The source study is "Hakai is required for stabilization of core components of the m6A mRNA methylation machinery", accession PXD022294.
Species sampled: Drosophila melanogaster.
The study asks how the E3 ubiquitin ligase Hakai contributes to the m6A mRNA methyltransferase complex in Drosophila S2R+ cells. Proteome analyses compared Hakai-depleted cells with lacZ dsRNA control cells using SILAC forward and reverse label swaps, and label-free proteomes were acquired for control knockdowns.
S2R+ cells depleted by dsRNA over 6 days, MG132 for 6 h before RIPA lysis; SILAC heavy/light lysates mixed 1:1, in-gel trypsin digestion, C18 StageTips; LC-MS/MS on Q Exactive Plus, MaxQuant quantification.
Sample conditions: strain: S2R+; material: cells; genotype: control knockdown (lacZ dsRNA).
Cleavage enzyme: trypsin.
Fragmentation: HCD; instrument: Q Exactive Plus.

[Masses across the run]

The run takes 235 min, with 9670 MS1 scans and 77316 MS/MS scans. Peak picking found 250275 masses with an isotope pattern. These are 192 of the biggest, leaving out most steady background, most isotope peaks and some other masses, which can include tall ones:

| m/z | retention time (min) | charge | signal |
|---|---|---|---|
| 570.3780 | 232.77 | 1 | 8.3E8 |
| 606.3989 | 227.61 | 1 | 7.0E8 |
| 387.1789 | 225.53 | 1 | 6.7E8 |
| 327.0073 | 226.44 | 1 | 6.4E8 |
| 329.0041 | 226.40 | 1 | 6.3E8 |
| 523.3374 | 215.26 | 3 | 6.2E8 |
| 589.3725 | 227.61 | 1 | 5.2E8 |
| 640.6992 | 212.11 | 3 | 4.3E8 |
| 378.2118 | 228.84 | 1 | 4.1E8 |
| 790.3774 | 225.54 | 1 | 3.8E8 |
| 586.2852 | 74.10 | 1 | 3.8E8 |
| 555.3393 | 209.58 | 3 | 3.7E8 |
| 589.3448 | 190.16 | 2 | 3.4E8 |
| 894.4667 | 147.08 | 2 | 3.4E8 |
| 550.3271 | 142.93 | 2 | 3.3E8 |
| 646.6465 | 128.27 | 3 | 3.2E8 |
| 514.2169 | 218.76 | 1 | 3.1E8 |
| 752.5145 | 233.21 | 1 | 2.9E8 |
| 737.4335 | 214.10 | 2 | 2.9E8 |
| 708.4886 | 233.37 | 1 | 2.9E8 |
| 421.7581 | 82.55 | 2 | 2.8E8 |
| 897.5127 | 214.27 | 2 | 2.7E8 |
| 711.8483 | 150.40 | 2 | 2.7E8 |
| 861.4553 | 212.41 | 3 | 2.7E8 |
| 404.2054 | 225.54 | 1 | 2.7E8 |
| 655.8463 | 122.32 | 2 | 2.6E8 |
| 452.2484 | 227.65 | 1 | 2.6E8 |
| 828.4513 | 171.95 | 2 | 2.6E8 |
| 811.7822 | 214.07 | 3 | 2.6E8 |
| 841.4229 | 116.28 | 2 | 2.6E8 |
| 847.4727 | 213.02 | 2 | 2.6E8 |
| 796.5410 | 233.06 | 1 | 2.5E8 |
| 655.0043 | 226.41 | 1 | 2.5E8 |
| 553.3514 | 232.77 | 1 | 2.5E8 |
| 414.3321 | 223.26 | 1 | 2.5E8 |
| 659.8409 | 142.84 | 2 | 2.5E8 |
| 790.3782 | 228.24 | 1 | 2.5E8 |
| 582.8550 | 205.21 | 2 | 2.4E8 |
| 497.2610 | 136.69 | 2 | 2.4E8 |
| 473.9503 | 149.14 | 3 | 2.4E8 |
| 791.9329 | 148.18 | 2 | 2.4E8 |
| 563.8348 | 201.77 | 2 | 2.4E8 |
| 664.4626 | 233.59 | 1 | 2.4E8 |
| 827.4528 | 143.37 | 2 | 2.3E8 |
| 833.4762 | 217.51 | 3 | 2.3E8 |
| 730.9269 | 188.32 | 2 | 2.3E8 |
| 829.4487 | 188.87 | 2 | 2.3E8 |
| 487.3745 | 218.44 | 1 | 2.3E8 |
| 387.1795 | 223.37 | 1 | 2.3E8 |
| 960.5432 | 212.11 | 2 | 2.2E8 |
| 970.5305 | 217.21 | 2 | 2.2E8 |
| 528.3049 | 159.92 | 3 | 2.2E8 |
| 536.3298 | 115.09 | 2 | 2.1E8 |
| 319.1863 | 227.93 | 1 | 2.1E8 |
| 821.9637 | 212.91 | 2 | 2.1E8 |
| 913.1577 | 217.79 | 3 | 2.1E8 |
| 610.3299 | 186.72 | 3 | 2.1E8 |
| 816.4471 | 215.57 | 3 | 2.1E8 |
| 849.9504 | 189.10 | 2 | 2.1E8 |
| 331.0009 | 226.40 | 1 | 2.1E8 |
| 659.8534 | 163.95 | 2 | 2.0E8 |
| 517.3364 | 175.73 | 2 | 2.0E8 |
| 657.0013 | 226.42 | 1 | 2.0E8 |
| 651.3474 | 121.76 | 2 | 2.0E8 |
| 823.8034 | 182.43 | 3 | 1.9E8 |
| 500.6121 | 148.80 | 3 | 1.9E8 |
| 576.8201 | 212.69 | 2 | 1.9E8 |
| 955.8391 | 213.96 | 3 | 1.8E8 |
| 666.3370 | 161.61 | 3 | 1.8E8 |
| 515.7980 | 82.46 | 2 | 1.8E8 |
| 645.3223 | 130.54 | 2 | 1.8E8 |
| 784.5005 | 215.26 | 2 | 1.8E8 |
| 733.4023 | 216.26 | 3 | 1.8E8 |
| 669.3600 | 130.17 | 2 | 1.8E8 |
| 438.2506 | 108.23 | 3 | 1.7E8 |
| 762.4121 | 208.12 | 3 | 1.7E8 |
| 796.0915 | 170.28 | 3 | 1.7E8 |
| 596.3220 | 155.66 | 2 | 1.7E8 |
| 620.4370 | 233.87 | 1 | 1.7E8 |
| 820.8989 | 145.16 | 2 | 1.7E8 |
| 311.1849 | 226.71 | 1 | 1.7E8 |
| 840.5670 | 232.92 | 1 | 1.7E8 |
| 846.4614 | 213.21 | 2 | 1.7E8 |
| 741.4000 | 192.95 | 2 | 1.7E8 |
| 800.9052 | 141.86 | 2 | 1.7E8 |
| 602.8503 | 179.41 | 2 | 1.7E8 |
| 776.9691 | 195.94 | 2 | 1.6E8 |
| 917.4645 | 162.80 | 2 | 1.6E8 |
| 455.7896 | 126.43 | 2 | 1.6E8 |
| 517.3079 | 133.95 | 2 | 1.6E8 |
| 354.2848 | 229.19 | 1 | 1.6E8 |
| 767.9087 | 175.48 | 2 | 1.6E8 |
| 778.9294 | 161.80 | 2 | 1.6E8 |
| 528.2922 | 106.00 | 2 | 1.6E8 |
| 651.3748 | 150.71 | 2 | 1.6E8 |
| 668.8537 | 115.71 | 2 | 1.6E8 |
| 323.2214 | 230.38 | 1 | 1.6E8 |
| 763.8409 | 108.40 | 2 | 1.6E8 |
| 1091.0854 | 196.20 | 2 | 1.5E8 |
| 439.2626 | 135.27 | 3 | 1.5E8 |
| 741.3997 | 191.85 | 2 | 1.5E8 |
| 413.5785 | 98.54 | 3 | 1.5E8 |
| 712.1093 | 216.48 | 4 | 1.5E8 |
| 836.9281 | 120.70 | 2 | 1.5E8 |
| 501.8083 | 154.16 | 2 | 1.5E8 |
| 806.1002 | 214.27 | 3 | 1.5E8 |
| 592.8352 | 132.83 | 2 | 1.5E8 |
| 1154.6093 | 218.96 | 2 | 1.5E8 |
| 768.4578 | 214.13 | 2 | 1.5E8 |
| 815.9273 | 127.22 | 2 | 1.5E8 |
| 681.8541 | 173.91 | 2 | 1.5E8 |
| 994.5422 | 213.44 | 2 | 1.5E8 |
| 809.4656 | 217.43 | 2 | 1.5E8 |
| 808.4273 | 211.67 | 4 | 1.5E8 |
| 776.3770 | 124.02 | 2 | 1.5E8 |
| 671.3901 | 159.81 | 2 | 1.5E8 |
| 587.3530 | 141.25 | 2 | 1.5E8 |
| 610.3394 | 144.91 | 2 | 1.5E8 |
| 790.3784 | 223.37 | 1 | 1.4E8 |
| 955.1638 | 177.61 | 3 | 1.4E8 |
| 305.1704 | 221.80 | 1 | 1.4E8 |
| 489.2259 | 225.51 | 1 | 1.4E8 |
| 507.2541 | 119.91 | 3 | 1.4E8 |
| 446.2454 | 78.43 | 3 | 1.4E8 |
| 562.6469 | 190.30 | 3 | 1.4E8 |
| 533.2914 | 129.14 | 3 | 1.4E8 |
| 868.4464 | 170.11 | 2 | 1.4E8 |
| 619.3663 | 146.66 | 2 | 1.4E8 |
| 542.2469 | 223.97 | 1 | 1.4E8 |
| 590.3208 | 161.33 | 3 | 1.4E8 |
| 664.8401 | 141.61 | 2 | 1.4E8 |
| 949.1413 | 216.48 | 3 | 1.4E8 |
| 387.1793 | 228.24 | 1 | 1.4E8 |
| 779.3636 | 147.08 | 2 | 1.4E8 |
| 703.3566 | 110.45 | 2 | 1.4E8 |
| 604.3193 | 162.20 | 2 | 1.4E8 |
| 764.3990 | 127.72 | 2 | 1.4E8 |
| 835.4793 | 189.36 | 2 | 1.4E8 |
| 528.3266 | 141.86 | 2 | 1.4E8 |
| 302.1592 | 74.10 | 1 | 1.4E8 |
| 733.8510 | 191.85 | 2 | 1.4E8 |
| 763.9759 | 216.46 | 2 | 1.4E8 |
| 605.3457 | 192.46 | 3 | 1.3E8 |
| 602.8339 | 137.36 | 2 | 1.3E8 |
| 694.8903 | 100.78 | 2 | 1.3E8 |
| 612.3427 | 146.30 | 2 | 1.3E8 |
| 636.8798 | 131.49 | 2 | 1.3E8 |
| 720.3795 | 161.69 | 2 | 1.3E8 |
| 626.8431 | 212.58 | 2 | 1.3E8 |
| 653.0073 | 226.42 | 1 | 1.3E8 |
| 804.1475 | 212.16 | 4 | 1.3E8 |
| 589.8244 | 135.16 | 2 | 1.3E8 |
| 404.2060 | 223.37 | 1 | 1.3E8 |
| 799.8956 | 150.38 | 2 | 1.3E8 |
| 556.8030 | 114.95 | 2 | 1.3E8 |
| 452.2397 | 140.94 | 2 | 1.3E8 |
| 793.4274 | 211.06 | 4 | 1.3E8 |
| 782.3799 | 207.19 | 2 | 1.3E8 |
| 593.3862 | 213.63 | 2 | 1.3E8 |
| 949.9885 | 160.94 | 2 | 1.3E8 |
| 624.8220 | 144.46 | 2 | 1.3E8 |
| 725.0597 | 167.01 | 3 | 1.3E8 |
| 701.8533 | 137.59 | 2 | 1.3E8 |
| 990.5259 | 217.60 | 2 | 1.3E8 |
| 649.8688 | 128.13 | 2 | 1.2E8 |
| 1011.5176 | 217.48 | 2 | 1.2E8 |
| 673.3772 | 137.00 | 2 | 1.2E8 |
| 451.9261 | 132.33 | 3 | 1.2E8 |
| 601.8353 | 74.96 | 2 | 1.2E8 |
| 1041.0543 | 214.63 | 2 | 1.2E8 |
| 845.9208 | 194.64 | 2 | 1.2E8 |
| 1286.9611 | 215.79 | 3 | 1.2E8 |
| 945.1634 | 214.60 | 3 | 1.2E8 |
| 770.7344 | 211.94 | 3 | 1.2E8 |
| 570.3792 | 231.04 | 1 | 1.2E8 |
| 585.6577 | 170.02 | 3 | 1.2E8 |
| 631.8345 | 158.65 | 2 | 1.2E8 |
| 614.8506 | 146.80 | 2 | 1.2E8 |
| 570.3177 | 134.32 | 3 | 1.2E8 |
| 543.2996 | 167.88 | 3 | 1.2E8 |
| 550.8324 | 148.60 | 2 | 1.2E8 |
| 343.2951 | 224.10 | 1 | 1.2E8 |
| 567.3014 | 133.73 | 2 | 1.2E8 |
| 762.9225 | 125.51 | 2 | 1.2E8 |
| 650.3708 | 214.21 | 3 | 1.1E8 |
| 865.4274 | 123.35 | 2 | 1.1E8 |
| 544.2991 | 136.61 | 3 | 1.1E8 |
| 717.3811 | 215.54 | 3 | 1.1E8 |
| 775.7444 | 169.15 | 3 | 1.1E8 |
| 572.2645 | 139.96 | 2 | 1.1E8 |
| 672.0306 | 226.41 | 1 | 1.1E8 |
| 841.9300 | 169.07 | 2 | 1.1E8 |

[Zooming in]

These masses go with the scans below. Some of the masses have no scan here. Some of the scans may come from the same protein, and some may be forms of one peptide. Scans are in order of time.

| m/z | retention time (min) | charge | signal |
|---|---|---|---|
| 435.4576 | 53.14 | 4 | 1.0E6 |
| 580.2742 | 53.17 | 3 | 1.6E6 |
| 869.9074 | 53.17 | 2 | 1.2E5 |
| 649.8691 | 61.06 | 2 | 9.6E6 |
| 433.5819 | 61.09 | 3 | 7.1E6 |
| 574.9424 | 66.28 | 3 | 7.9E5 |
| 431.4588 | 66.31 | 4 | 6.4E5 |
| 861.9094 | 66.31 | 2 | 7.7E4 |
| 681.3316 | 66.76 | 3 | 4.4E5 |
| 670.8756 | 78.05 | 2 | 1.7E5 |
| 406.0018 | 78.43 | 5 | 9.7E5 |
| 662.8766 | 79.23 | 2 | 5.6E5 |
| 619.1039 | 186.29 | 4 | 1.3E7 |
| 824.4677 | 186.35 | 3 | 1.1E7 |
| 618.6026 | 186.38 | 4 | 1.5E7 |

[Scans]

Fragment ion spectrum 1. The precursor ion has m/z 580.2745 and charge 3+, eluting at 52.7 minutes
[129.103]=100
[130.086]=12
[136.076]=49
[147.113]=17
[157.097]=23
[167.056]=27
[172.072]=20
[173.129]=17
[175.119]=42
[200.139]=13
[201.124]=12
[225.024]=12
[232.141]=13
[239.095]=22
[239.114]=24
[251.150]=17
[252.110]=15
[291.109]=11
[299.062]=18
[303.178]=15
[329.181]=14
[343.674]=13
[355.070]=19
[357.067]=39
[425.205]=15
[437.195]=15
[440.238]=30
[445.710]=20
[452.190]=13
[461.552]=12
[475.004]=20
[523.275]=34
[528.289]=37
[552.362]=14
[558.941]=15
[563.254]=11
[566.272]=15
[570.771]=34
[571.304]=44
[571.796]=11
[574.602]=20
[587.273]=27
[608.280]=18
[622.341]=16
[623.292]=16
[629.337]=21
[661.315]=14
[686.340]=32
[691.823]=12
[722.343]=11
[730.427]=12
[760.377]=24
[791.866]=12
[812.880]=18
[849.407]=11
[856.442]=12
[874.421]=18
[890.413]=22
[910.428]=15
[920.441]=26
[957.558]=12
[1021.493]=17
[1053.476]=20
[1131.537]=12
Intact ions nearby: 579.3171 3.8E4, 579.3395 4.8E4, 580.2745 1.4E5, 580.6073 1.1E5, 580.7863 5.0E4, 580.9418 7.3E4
Ion assignments:
y1 175.119
y2 232.141
y3 303.178
y4 440.238
y5 587.273
y6 686.340
y6²⁺ 343.674
y7 849.407
y7²⁺ 425.205
y8 920.441
y10 1131.537
y10²⁺ 566.272
y11²⁺ 623.292
y12²⁺ 691.823
y14²⁺ 791.866
b2 157.097
b6 608.280
b9 890.413
b9²⁺ 445.710
b10 1053.476
y5-CH4SO 523.275
y6-CH4SO 622.341
y8-CH4SO 856.442
b9-NH3²⁺ 437.195
a2 129.103
p-CH4SO³⁺ 558.941
p-NH3³⁺ 574.602
HN internal 252.110
EAHN internal 452.190
immonium Y 136.076
Match: GVEAHNPNAYVM[Oxidation]HAGR (secure)
From: Tripeptidyl-peptidase 2 (TppII, Q9V6K1)

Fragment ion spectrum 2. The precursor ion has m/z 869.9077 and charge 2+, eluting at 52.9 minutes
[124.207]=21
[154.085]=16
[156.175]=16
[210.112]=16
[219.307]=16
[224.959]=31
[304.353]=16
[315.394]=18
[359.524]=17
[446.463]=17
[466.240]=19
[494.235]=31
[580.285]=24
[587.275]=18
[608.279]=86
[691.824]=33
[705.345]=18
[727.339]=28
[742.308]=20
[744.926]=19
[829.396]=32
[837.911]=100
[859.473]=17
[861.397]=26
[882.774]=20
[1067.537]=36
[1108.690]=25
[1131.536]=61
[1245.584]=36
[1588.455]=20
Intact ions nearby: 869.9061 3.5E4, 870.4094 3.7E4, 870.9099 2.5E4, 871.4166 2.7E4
The same neutral mass as scan 1, in a different charge state and at about the same time. Recurring here: scan 1's b6, y5, y10 and y12²⁺.
Ion assignments:
y5 587.275
y10 1131.536
y11 1245.584
y12²⁺ 691.824
y13²⁺ 727.339
b5 494.235
b6 608.279
b7 705.345
y10-CH4SO 1067.537
a5 466.240
a6 580.285
p-CH4SO²⁺ 837.911
p-NH3²⁺ 861.397
Match: GVEAHNPNAYVM[Oxidation]HAGR (probable)
From: Tripeptidyl-peptidase 2 (TppII, Q9V6K1)

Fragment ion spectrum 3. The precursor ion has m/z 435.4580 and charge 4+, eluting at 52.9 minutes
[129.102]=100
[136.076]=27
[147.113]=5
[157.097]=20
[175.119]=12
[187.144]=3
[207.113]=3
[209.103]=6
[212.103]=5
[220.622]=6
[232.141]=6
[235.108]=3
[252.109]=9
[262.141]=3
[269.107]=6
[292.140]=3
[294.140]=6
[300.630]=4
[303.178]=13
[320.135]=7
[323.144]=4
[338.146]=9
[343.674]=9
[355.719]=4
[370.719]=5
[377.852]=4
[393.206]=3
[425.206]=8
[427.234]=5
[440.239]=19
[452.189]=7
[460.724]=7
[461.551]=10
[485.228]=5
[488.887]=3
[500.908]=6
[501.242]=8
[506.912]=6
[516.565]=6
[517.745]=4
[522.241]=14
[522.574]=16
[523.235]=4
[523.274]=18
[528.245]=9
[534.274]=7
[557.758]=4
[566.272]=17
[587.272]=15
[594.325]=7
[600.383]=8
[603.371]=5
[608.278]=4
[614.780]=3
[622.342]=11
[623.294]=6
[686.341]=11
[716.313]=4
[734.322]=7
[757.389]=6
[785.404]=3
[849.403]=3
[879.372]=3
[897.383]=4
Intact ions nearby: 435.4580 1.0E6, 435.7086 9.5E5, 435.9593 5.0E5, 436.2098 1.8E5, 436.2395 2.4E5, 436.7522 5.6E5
Same neutral mass as scan 1, in a different charge state and at about the same time. The peaks in common include that scan's y4, y5, y6, y6²⁺, y7, y7²⁺, y10²⁺ and y11²⁺.
Ion assignments:
y1 175.119
y2 232.141
y3 303.178
y4 440.239
y4²⁺ 220.622
y5 587.272
y5²⁺ 294.140
y6 686.341
y6²⁺ 343.674
y7 849.403
y7²⁺ 425.206
y8²⁺ 460.724
y9²⁺ 517.745
y10²⁺ 566.272
y10³⁺ 377.852
y11²⁺ 623.294
y12³⁺ 461.551
y13³⁺ 485.228
y14³⁺ 528.245
b2 157.097
b6 608.278
b15³⁺ 522.241
y5-CH4SO 523.274
y5-CH4SO²⁺ 262.141
y6-CH4SO 622.342
y7-CH4SO 785.404
y7-CH4SO²⁺ 393.206
y10-CH4SO²⁺ 534.274
y10-NH3²⁺ 557.758
y11-NH3²⁺ 614.780
a2 129.102
AY-CO internal 207.113
AH internal 209.103
NP internal 212.103
AY internal 235.108
HN internal 252.109
EAH-H2O internal 320.135
AHN internal 323.144
EAH internal 338.146
EAHN internal 452.189
immonium Y 136.076
b15³⁺ isotope 522.574
Match: GVEAHNPNAYVM[Oxidation]HAGR (secure)
From: Tripeptidyl-peptidase 2 (TppII, Q9V6K1)

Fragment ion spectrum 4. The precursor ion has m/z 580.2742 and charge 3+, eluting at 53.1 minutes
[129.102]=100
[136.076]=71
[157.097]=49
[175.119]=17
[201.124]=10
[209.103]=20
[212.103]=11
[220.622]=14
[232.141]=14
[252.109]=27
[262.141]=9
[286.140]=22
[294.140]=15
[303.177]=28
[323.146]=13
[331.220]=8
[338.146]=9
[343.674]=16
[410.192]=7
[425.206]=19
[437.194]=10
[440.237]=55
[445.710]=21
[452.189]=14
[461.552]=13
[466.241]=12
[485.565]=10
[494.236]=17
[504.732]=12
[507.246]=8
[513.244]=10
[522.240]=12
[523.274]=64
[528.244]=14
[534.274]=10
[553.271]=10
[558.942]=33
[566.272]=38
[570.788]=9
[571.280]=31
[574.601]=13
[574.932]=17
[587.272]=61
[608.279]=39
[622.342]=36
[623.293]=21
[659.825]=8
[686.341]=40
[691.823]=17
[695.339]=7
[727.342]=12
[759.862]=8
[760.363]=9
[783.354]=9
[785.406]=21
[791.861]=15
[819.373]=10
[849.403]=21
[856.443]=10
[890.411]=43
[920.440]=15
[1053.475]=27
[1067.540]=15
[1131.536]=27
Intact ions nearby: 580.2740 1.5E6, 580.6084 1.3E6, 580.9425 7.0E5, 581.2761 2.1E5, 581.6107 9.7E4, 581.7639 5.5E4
The same neutral mass as scan 2, in a different charge state and at about the same time. The peaks in common include that scan's b5, b6, y5, y10, y12²⁺ and y13²⁺.
Ion assignments:
y1 175.119
y2 232.141
y3 303.177
y4 440.237
y4²⁺ 220.622
y5 587.272
y5²⁺ 294.140
y6 686.341
y6²⁺ 343.674
y7 849.403
y7²⁺ 425.206
y8 920.440
y10 1131.536
y10²⁺ 566.272
y11²⁺ 623.293
y12²⁺ 691.823
y13²⁺ 727.342
y14²⁺ 791.861
y14³⁺ 528.244
b2 157.097
b3 286.140
b5 494.236
b6 608.279
b8 819.373
b8²⁺ 410.192
b9 890.411
b9²⁺ 445.710
b10 1053.475
y5-CH4SO 523.274
y5-CH4SO²⁺ 262.141
y6-CH4SO 622.342
y7-CH4SO 785.406
y8-CH4SO 856.443
y10-CH4SO 1067.540
y10-CH4SO²⁺ 534.274
y12-CH4SO²⁺ 659.825
y13-CH4SO²⁺ 695.339
y14-CH4SO²⁺ 759.862
y14-NH3²⁺ 783.354
b9-NH3²⁺ 437.194
a2 129.102
a5 466.241
p-CH4SO³⁺ 558.942
p-NH3³⁺ 574.601
AH internal 209.103
NP internal 212.103
HN internal 252.109
AHN internal 323.146
EAH internal 338.146
EAHN internal 452.189
immonium Y 136.076
p-NH3³⁺ isotope 574.932
y14-CH4SO²⁺ isotope 760.363
Match: GVEAHNPNAYVM[Oxidation]HAGR (secure)
From: Tripeptidyl-peptidase 2 (TppII, Q9V6K1)

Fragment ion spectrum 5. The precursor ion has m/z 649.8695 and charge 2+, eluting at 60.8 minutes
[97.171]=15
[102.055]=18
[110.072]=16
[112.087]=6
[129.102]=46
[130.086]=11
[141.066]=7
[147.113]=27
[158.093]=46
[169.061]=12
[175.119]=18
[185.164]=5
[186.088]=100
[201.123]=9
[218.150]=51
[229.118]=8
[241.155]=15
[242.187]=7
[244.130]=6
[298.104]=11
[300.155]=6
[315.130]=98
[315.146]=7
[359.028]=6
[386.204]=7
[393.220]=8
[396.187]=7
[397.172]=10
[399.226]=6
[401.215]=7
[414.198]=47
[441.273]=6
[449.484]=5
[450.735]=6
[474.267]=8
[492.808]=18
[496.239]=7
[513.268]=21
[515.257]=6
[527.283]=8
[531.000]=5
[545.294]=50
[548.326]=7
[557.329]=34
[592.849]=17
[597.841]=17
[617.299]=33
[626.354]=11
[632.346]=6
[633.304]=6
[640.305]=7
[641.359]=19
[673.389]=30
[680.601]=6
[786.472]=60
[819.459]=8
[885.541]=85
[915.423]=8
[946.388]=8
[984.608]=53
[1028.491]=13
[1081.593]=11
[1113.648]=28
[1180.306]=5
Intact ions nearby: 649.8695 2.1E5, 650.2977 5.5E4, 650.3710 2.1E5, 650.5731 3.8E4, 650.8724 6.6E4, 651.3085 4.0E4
Ion assignments:
y1 147.113
y2 218.150
y5 545.294
y6 673.389
y7 786.472
y8 885.541
y9 984.608
y9²⁺ 492.808
y10 1113.648
y10²⁺ 557.329
y11²⁺ 592.849
b2 186.088
b3 315.130
b4 414.198
b5 513.268
b6 626.354
b10 1081.593
y1-H2O 129.102
y1-NH3 130.086
y2-NH3 201.123
y5-H2O 527.283
y10-H2O²⁺ 548.326
b2-NH3 169.061
b3-NH3 298.104
b4-H2O 396.187
b4-NH3 397.172
b5-NH3 496.239
a2 158.093
a4 386.204
p-NH3²⁺ 641.359
EV internal 229.118
LK internal 242.187
AEV internal 300.155
AEVV internal 399.226
EVVL internal 441.273
immonium E 102.055
Match: NAEVVLKPTEAK (secure)
From: Tripeptidyl-peptidase 2 (TppII, Q9V6K1)

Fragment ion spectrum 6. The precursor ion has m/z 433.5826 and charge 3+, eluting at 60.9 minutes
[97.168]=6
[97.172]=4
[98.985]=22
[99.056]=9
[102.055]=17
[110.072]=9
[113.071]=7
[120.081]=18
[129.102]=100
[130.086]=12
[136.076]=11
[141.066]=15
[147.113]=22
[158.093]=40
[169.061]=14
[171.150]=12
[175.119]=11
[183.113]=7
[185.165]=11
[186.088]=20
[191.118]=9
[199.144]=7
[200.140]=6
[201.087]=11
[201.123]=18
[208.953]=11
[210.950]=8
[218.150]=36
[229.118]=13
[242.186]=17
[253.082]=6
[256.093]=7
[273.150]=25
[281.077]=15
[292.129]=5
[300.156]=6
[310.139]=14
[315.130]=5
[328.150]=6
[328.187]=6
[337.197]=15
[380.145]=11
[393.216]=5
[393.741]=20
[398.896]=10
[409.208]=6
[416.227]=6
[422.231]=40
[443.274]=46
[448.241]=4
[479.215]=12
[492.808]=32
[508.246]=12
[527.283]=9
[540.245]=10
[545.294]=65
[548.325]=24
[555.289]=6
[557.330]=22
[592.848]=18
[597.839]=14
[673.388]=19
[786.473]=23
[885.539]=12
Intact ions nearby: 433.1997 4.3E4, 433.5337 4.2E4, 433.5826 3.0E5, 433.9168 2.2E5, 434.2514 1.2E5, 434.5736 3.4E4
The same neutral mass as scan 5, at another charge and at about the same time. Shared peaks include scan 5's y2, y5, y6, y7, y8, y9²⁺, y10²⁺ and y11²⁺.
Ion assignments:
y1 147.113
y2 218.150
y4 448.241
y5 545.294
y5²⁺ 273.150
y6 673.388
y6²⁺ 337.197
y7 786.473
y7²⁺ 393.741
y8 885.539
y8²⁺ 443.274
y9²⁺ 492.808
y10²⁺ 557.330
y11²⁺ 592.848
b2 186.088
b3 315.130
y1-H2O 129.102
y1-NH3 130.086
y2-H2O 200.140
y2-NH3 201.123
y5-H2O 527.283
y10-H2O²⁺ 548.325
b2-NH3 169.061
a2 158.093
VV-CO internal 171.150
VV internal 199.144
AE internal 201.087
EV internal 229.118
LK internal 242.186
AEV internal 300.156
PTE-H2O internal 310.139
PTE internal 328.150
EVV internal 328.187
immonium E 102.055
Match: NAEVVLKPTEAK (secure)
From: Tripeptidyl-peptidase 2 (TppII, Q9V6K1)

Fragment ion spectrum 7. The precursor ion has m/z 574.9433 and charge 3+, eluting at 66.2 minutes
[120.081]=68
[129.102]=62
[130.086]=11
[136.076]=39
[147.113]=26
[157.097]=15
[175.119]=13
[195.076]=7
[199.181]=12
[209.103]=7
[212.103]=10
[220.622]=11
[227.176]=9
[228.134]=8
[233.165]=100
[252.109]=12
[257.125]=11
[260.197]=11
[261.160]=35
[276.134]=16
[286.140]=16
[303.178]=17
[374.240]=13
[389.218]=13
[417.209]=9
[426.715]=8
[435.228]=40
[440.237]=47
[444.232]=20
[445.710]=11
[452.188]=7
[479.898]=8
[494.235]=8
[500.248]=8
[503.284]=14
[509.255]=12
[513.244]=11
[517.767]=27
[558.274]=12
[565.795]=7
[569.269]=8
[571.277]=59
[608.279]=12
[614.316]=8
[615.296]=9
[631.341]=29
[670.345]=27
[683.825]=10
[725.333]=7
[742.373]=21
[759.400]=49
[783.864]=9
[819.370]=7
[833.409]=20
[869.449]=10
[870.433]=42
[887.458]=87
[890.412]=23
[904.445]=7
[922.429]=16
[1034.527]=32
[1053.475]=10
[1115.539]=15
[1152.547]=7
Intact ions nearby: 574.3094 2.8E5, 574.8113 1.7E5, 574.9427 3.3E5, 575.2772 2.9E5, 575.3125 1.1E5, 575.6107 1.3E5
Against scan 4, the neutral mass is about 15.99 Da lighter. Shared peaks include scan 4's b8, b9, b9²⁺, b10, y1, y3, y4 and y4²⁺. Moved by the same mass, divided by the ion's charge: that scan's y5 to 571.277, y6 to 670.345, y7 to 833.409, y7²⁺ to 417.209, y8 to 904.445.
Ion assignments:
y1 175.119
y3 303.178
y4 440.237
y4²⁺ 220.622
y5 571.277
y6 670.345
y7 833.409
y7²⁺ 417.209
y8 904.445
y10 1115.539
y10²⁺ 558.274
y11²⁺ 615.296
y12²⁺ 683.825
y13³⁺ 479.898
y14²⁺ 783.864
b2 157.097
b3 286.140
b5 494.235
b6 608.279
b8 819.370
b9 890.412
b9²⁺ 445.710
b10 1053.475
b11 1152.547
a2 129.102
p-NH3³⁺ 569.269
EAHN internal 452.188
immonium Y 136.076
Match: GVEAHNPNAYVMHAGR (secure)
From: Tripeptidyl-peptidase 2 (TppII, Q9V6K1)

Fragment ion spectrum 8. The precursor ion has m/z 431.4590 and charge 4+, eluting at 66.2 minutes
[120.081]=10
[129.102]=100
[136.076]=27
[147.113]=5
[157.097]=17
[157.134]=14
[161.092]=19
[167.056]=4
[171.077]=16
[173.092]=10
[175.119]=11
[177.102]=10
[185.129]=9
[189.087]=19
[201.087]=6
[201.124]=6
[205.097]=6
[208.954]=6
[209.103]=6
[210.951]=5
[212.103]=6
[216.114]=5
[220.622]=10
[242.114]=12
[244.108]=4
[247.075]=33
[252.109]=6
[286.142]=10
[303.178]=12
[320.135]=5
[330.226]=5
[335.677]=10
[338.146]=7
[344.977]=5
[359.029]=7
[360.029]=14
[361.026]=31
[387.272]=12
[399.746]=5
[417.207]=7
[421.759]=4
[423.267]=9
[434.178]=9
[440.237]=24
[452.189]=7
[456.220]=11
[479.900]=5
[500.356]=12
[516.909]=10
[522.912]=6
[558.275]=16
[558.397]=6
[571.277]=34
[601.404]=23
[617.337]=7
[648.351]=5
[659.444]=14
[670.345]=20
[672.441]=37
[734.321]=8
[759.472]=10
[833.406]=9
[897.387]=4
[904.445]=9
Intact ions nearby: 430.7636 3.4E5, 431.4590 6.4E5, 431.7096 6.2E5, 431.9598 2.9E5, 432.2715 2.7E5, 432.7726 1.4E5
The same neutral mass as scan 7, in a different charge state and at about the same time. Recurring here: that scan's y4²⁺, y5, y6, y7, y7²⁺, y8, y10²⁺ and y13³⁺.
Ion assignments:
y1 175.119
y3 303.178
y4 440.237
y4²⁺ 220.622
y5 571.277
y6 670.345
y6²⁺ 335.677
y7 833.406
y7²⁺ 417.207
y8 904.445
y10²⁺ 558.275
y12³⁺ 456.220
y13³⁺ 479.900
y14³⁺ 522.912
b2 157.097
b3 286.142
b15³⁺ 516.909
a2 129.102
EA-CO internal 173.092
EA internal 201.087
AH internal 209.103
NP internal 212.103
HN internal 252.109
EAH-H2O internal 320.135
EAH internal 338.146
EAHN internal 452.189
immonium Y 136.076
Match: GVEAHNPNAYVMHAGR (secure)
From: Tripeptidyl-peptidase 2 (TppII, Q9V6K1)
Further peaks fit a co-eluting peptide: TSATIIVR (2+), giving b2 189.087, y3 387.272, y4 500.356, y5 601.404, y6 672.441, y7 759.472

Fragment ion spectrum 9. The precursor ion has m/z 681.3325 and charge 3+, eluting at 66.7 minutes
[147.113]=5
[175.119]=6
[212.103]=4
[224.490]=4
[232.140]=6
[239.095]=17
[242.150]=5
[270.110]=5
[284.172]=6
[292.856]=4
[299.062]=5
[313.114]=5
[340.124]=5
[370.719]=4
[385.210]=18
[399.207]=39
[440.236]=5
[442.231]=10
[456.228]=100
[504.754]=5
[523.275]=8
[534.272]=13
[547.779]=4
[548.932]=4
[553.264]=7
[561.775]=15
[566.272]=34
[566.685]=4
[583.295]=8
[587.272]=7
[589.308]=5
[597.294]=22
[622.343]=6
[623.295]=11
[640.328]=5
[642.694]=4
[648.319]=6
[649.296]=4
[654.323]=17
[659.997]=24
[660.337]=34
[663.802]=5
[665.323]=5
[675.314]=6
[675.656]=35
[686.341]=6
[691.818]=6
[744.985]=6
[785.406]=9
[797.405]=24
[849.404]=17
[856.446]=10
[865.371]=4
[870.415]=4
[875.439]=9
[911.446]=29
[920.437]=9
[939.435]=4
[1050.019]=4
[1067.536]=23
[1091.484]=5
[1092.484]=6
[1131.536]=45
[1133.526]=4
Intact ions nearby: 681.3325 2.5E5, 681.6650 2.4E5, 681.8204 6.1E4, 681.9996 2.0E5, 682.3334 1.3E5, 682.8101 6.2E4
Relative to scan 3, the neutral mass is about 303.17 Da heavier. Recurring here: that scan's y1, y2, y4, y5, y6, y7, y10²⁺ and y11²⁺. Moved by the same mass: that scan's b6 to 911.446 (b8 here).
Ion assignments:
y1 175.119
y2 232.140
y4 440.236
y5 587.272
y6 686.341
y7 849.404
y8 920.437
y10 1131.536
y10²⁺ 566.272
y11²⁺ 623.295
y12²⁺ 691.818
b5 589.308
b7 797.405
b7²⁺ 399.207
b8 911.446
b8²⁺ 456.228
b9²⁺ 504.754
b10²⁺ 561.775
b11²⁺ 597.294
b15²⁺ 870.415
y5-CH4SO 523.275
y6-CH4SO 622.343
y7-CH4SO 785.406
y8-CH4SO 856.446
y10-CH4SO 1067.536
y10-CH4SO²⁺ 534.272
b10-NH3²⁺ 553.264
p-CH4SO³⁺ 659.997
p-NH3³⁺ 675.656
NP internal 212.103
p-CH4SO³⁺ isotope 660.337
Match: FRGVEAHNPNAYVM[Oxidation]HAGR (secure)
From: Tripeptidyl-peptidase 2 (TppII, Q9V6K1)

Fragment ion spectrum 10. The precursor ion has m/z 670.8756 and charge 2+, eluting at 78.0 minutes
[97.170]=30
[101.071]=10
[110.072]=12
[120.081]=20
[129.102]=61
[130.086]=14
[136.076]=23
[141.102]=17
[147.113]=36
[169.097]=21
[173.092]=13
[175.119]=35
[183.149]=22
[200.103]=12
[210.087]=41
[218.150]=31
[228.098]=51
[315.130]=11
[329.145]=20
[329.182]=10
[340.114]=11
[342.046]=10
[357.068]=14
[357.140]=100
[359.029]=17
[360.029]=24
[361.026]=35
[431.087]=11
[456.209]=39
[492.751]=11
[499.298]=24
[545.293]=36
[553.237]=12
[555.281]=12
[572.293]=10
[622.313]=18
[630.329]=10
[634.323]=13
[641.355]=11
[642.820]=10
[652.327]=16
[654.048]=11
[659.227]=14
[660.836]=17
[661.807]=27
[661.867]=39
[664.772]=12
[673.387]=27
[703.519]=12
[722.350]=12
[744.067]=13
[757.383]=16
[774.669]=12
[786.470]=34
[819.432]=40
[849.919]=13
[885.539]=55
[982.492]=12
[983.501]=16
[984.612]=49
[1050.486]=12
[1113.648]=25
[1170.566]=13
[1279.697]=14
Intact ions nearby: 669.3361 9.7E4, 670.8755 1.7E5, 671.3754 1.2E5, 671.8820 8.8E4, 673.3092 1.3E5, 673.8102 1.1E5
Against scan 6, this peptide measures about 42.01 Da heavier. Shared peaks include that scan's y1, y2, y5, y6, y7 and y8. Moved by the same mass: that scan's b2 to 228.098, b3 to 357.140.
Ion assignments:
y1 147.113
y2 218.150
y5 545.293
y6 673.387
y7 786.470
y8 885.539
y9 984.612
y10 1113.648
b2 228.098
b3 357.140
b4 456.209
b5 555.281
y1-H2O 129.102
y1-NH3 130.086
y3-H2O 329.182
b2-H2O 210.087
b3-NH3 340.114
a2 200.103
a3 329.145
p-H2O²⁺ 661.867
Match: [Acetyl]-NAEVVLKPTEAK (probable)
From: Tripeptidyl-peptidase 2 (TppII, Q9V6K1)

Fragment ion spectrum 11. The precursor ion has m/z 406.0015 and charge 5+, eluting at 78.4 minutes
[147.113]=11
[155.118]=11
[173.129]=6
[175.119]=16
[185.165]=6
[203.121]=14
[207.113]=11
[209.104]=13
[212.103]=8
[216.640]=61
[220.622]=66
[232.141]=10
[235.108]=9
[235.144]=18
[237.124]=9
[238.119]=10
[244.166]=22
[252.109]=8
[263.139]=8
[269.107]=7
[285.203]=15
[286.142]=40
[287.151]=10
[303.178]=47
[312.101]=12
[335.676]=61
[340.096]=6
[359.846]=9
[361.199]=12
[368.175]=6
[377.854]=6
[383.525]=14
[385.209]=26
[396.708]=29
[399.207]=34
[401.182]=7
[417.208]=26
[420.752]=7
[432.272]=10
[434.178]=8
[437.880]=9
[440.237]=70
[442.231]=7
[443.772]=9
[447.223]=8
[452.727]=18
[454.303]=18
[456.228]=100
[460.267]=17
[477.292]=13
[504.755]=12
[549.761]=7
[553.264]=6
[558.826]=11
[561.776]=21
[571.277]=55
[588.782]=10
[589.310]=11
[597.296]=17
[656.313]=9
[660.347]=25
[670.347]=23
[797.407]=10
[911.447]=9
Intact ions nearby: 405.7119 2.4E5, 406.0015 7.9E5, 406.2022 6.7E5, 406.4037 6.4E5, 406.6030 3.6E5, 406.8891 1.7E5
Compared with scan 9, the neutral mass is about 16.00 Da lighter. Shared peaks include that scan's b8, b8²⁺, b9²⁺, b10²⁺, b11²⁺, y1, y2 and y4. Shifted by that mass: that scan's y5 to 571.277, y6 to 670.347.
Ion assignments:
y1 175.119
y2 232.141
y3 303.178
y4 440.237
y4²⁺ 220.622
y5 571.277
y5²⁺ 286.142
y6 670.347
y6²⁺ 335.676
y7²⁺ 417.208
y8²⁺ 452.727
b3 361.199
b4 460.267
b5 589.310
b6 660.347
b7 797.407
b7²⁺ 399.207
b8 911.447
b8²⁺ 456.228
b9²⁺ 504.755
b10²⁺ 561.776
b11²⁺ 597.296
y10-NH3²⁺ 549.761
b2-NH3 287.151
b8-H2O²⁺ 447.223
b10-NH3²⁺ 553.264
b11-NH3²⁺ 588.782
a4 432.272
AY-CO internal 207.113
AH internal 209.104
NP internal 212.103
AY internal 235.108
YV-CO internal 235.144
HN internal 252.109
YV internal 263.139
MH internal 269.107
VMH internal 368.175
Match: FRGVEAHNPNAYVMHAGR (secure)
From: Tripeptidyl-peptidase 2 (TppII, Q9V6K1)

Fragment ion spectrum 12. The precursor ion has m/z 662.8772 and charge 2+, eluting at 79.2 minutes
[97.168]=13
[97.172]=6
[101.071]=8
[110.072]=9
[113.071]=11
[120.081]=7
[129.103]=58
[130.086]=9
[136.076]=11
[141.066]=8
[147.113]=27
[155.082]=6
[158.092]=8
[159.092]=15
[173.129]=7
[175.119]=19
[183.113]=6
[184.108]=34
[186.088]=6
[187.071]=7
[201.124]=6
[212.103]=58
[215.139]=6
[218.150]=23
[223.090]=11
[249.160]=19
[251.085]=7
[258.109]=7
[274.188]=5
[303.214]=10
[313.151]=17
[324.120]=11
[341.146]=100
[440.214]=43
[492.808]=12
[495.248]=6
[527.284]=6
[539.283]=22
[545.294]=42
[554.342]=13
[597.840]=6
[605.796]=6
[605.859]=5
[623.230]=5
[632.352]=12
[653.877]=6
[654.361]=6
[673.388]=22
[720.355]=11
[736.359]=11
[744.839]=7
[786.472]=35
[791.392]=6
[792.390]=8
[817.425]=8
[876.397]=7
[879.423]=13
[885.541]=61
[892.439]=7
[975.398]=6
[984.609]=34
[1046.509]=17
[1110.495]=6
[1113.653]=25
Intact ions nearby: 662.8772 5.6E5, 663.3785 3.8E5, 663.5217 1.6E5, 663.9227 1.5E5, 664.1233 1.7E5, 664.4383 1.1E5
Against scan 6, this peptide measures about 26.01 Da heavier. Shared peaks include that scan's y1, y2, y5, y6, y7, y8 and y9²⁺. Shifted by that mass: scan 6's b2 to 212.103, b3 to 341.146.
Ion assignments:
y1 147.113
y2 218.150
y5 545.294
y6 673.388
y7 786.472
y8 885.541
y9 984.609
y9²⁺ 492.808
y10 1113.653
b1 141.066
b2 212.103
b3 341.146
b4 440.214
b5 539.283
y1-H2O 129.103
y1-NH3 130.086
y2-NH3 201.124
y5-H2O 527.284
b3-NH3 324.120
a1 113.071
a2 184.108
a3 313.151
p-H2O²⁺ 653.877
p-NH3²⁺ 654.361
Match: [Delta:H(2)C(2)]-NAEVVLKPTEAK (probable)
From: Tripeptidyl-peptidase 2 (TppII, Q9V6K1)

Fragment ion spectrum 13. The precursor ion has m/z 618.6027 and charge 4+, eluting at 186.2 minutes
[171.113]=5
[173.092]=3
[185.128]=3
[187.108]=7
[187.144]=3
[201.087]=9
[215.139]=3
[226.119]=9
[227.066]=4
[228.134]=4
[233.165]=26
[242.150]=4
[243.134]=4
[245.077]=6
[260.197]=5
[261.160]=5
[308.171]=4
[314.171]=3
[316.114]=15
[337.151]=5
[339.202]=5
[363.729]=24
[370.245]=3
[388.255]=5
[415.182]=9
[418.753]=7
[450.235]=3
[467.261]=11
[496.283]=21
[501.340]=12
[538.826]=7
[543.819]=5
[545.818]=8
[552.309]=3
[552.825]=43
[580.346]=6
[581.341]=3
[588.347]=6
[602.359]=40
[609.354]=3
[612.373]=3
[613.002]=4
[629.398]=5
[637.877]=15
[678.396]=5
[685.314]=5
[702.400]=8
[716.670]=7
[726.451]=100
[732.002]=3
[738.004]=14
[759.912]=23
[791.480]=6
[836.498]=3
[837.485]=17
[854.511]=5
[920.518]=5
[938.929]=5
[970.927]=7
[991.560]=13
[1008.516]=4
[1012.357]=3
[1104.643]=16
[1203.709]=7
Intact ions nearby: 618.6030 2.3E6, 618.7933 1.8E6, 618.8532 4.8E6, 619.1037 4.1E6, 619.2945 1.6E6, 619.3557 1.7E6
Ion assignments:
y2 260.197
y3 388.255
y4 501.340
y5 629.398
y6 726.451
y6²⁺ 363.729
y7 854.511
b2 171.113
b3 308.171
b6 678.396
b7 791.480
b8 920.518
b9 991.560
b9²⁺ 496.283
b10 1104.643
b10²⁺ 552.825
b11 1203.709
b11²⁺ 602.359
b12²⁺ 637.877
b13²⁺ 702.400
b14²⁺ 759.912
y3-H2O 370.245
y5-NH3 612.373
y7-NH3 837.485
b10-H2O²⁺ 543.819
EA-CO internal 173.092
AL internal 185.128
EA internal 201.087
LE-CO internal 215.139
QP internal 226.119
ED-H2O internal 227.066
VQ internal 228.134
QL internal 242.150
LE internal 243.134
ED internal 245.077
IEA internal 314.171
AED internal 316.114
PQL internal 339.202
VAED internal 415.182
QPQL internal 467.261
PQLQL internal 580.346
Match: GIHKLEIEALVAEDVQPQLQLK (secure)
From: Tripeptidyl-peptidase 2 (TppII, Q9V6K1)

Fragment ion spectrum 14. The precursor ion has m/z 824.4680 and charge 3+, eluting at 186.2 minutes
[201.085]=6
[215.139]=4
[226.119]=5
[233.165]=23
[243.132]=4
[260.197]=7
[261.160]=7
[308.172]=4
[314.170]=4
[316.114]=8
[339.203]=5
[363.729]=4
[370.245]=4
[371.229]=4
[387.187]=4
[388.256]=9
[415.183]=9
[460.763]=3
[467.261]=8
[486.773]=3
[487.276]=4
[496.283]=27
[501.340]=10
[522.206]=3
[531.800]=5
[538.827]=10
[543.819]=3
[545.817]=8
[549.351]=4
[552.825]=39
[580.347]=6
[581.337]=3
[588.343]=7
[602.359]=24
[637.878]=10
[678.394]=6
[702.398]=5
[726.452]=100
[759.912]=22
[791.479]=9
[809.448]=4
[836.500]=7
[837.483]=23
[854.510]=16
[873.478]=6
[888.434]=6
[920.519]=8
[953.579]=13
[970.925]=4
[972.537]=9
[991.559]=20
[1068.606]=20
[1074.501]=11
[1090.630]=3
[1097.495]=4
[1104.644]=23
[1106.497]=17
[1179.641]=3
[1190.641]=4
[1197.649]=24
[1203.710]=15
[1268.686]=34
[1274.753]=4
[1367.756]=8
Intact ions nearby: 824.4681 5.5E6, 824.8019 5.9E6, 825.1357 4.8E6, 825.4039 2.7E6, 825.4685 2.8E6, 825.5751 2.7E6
The same neutral mass as scan 13, in a different charge state and at about the same time. Shared peaks include that scan's b13²⁺, b14²⁺, y2, y3, y4, y6, y6²⁺ and y7.
Ion assignments:
y2 260.197
y3 388.256
y4 501.340
y6 726.452
y6²⁺ 363.729
y7 854.510
y8 953.579
y9 1068.606
y10 1197.649
y11 1268.686
y12 1367.756
b3 308.172
b5 549.351
b6 678.394
b7 791.479
b8 920.519
b8²⁺ 460.763
b9 991.559
b9²⁺ 496.283
b10 1104.644
b10²⁺ 552.825
b11 1203.710
b11²⁺ 602.359
b12 1274.753
b12²⁺ 637.878
b13²⁺ 702.398
b14²⁺ 759.912
b15²⁺ 809.448
b16²⁺ 873.478
y3-H2O 370.245
y3-NH3 371.229
y7-NH3 837.483
y10-H2O 1179.641
b9-H2O²⁺ 487.276
b10-H2O²⁺ 543.819
EA internal 201.085
LE-CO internal 215.139
QP internal 226.119
LE internal 243.132
IEA internal 314.170
AED internal 316.114
PQL internal 339.203
VAED internal 415.183
QPQL internal 467.261
PQLQL internal 580.347
Match: GIHKLEIEALVAEDVQPQLQLK (secure)
From: Tripeptidyl-peptidase 2 (TppII, Q9V6K1)

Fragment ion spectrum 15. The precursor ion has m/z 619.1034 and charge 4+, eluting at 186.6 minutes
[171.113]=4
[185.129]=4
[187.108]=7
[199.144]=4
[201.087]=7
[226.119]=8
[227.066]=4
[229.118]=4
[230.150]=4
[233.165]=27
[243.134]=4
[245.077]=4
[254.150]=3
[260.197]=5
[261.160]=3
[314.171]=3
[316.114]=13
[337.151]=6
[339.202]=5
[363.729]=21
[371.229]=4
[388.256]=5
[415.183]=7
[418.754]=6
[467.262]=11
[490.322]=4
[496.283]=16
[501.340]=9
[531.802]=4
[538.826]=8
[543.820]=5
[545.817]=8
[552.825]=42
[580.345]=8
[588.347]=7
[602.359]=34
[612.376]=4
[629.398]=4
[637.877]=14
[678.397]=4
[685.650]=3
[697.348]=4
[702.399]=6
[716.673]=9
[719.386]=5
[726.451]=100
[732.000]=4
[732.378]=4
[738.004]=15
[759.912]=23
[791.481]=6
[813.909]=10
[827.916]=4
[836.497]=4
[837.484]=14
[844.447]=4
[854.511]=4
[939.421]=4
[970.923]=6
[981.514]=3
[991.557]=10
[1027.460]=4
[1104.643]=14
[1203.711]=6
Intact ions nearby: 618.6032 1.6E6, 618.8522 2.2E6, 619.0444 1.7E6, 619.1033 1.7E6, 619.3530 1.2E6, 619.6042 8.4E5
Ion assignments:
y2 260.197
y3 388.256
y4 501.340
y5 629.398
y6 726.451
y6²⁺ 363.729
y7 854.511
b2 171.113
b6 678.397
b7 791.481
b9 991.557
b9²⁺ 496.283
b10 1104.643
b10²⁺ 552.825
b11 1203.711
b11²⁺ 602.359
b12²⁺ 637.877
b13²⁺ 702.399
b14²⁺ 759.912
y3-NH3 371.229
y5-NH3 612.376
y7-NH3 837.484
b10-H2O²⁺ 543.820
AL internal 185.129
EA internal 201.087
QP internal 226.119
ED-H2O internal 227.066
LE internal 243.134
ED internal 245.077
IEA internal 314.171
AED internal 316.114
PQL internal 339.202
VAED internal 415.183
QPQL internal 467.262
PQLQL internal 580.345
Match: GIHKLEIEALVAEDVQPQLQLK picked at isotope +2 (secure)
From: Tripeptidyl-peptidase 2 (TppII, Q9V6K1)

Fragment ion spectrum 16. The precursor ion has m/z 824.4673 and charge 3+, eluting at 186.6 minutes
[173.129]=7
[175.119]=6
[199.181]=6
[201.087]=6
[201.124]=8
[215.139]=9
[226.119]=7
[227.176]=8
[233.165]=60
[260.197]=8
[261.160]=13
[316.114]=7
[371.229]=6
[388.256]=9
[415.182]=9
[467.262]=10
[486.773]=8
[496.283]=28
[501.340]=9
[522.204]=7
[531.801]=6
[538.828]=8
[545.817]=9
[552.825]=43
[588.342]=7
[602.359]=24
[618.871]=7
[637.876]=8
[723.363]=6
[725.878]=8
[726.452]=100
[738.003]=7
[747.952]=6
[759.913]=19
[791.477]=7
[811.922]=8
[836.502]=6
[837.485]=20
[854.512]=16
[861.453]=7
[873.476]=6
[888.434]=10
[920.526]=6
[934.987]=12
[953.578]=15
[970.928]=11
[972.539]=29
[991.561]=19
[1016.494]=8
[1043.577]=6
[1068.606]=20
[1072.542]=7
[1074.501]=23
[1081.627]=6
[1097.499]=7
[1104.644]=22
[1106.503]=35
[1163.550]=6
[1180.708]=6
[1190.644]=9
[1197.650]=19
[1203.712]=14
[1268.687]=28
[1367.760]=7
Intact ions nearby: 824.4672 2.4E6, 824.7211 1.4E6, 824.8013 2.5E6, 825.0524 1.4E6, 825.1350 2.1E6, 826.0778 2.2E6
The same neutral mass as scan 13, in a different charge state and at about the same time. The peaks in common include scan 13's b11²⁺, b12²⁺, b14²⁺, y2, y3, y4, y6 and y7.
Ion assignments:
y2 260.197
y3 388.256
y4 501.340
y6 726.452
y7 854.512
y8 953.578
y9 1068.606
y10 1197.650
y11 1268.687
y12 1367.760
b7 791.477
b8 920.526
b9 991.561
b9²⁺ 496.283
b10 1104.644
b10²⁺ 552.825
b11 1203.712
b11²⁺ 602.359
b12²⁺ 637.876
b14²⁺ 759.913
b16²⁺ 873.476
y3-NH3 371.229
y7-NH3 837.485
EA internal 201.087
QP internal 226.119
AED internal 316.114
VAED internal 415.182
QPQL internal 467.262
Match: GIHKLEIEALVAEDVQPQLQLK (secure)
From: Tripeptidyl-peptidase 2 (TppII, Q9V6K1)

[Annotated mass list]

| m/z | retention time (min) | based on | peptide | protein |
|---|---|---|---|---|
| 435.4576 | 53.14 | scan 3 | GVEAHNPNAYVM[Oxidation]HAGR | TppII |
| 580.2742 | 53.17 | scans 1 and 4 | GVEAHNPNAYVM[Oxidation]HAGR | TppII |
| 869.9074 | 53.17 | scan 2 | GVEAHNPNAYVM[Oxidation]HAGR | TppII |
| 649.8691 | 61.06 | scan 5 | NAEVVLKPTEAK | TppII |
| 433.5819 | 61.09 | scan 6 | NAEVVLKPTEAK | TppII |
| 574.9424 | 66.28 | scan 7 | GVEAHNPNAYVMHAGR | TppII |
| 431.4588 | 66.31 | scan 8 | GVEAHNPNAYVMHAGR | TppII |
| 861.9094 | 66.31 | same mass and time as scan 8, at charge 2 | GVEAHNPNAYVMHAGR | TppII |
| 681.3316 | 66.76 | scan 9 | FRGVEAHNPNAYVM[Oxidation]HAGR | TppII |
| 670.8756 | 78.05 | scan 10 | [Acetyl]-NAEVVLKPTEAK | TppII |
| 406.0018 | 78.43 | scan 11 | FRGVEAHNPNAYVMHAGR | TppII |
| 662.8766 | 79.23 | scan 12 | [Delta:H(2)C(2)]-NAEVVLKPTEAK | TppII |
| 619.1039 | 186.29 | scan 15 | GIHKLEIEALVAEDVQPQLQLK picked at isotope +2 | TppII |
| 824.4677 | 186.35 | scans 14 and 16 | GIHKLEIEALVAEDVQPQLQLK | TppII |
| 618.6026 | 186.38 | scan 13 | GIHKLEIEALVAEDVQPQLQLK | TppII |

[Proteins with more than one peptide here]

- Scans 1, 2, 3, 4, 5, 6, 7, 8, 9, 10, 11, 12, 13, 14, 15 and 16: 4 peptides of Tripeptidyl-peptidase 2 (TppII, Q9V6K1). These scans cover residues 866-917 of its 1441 residues.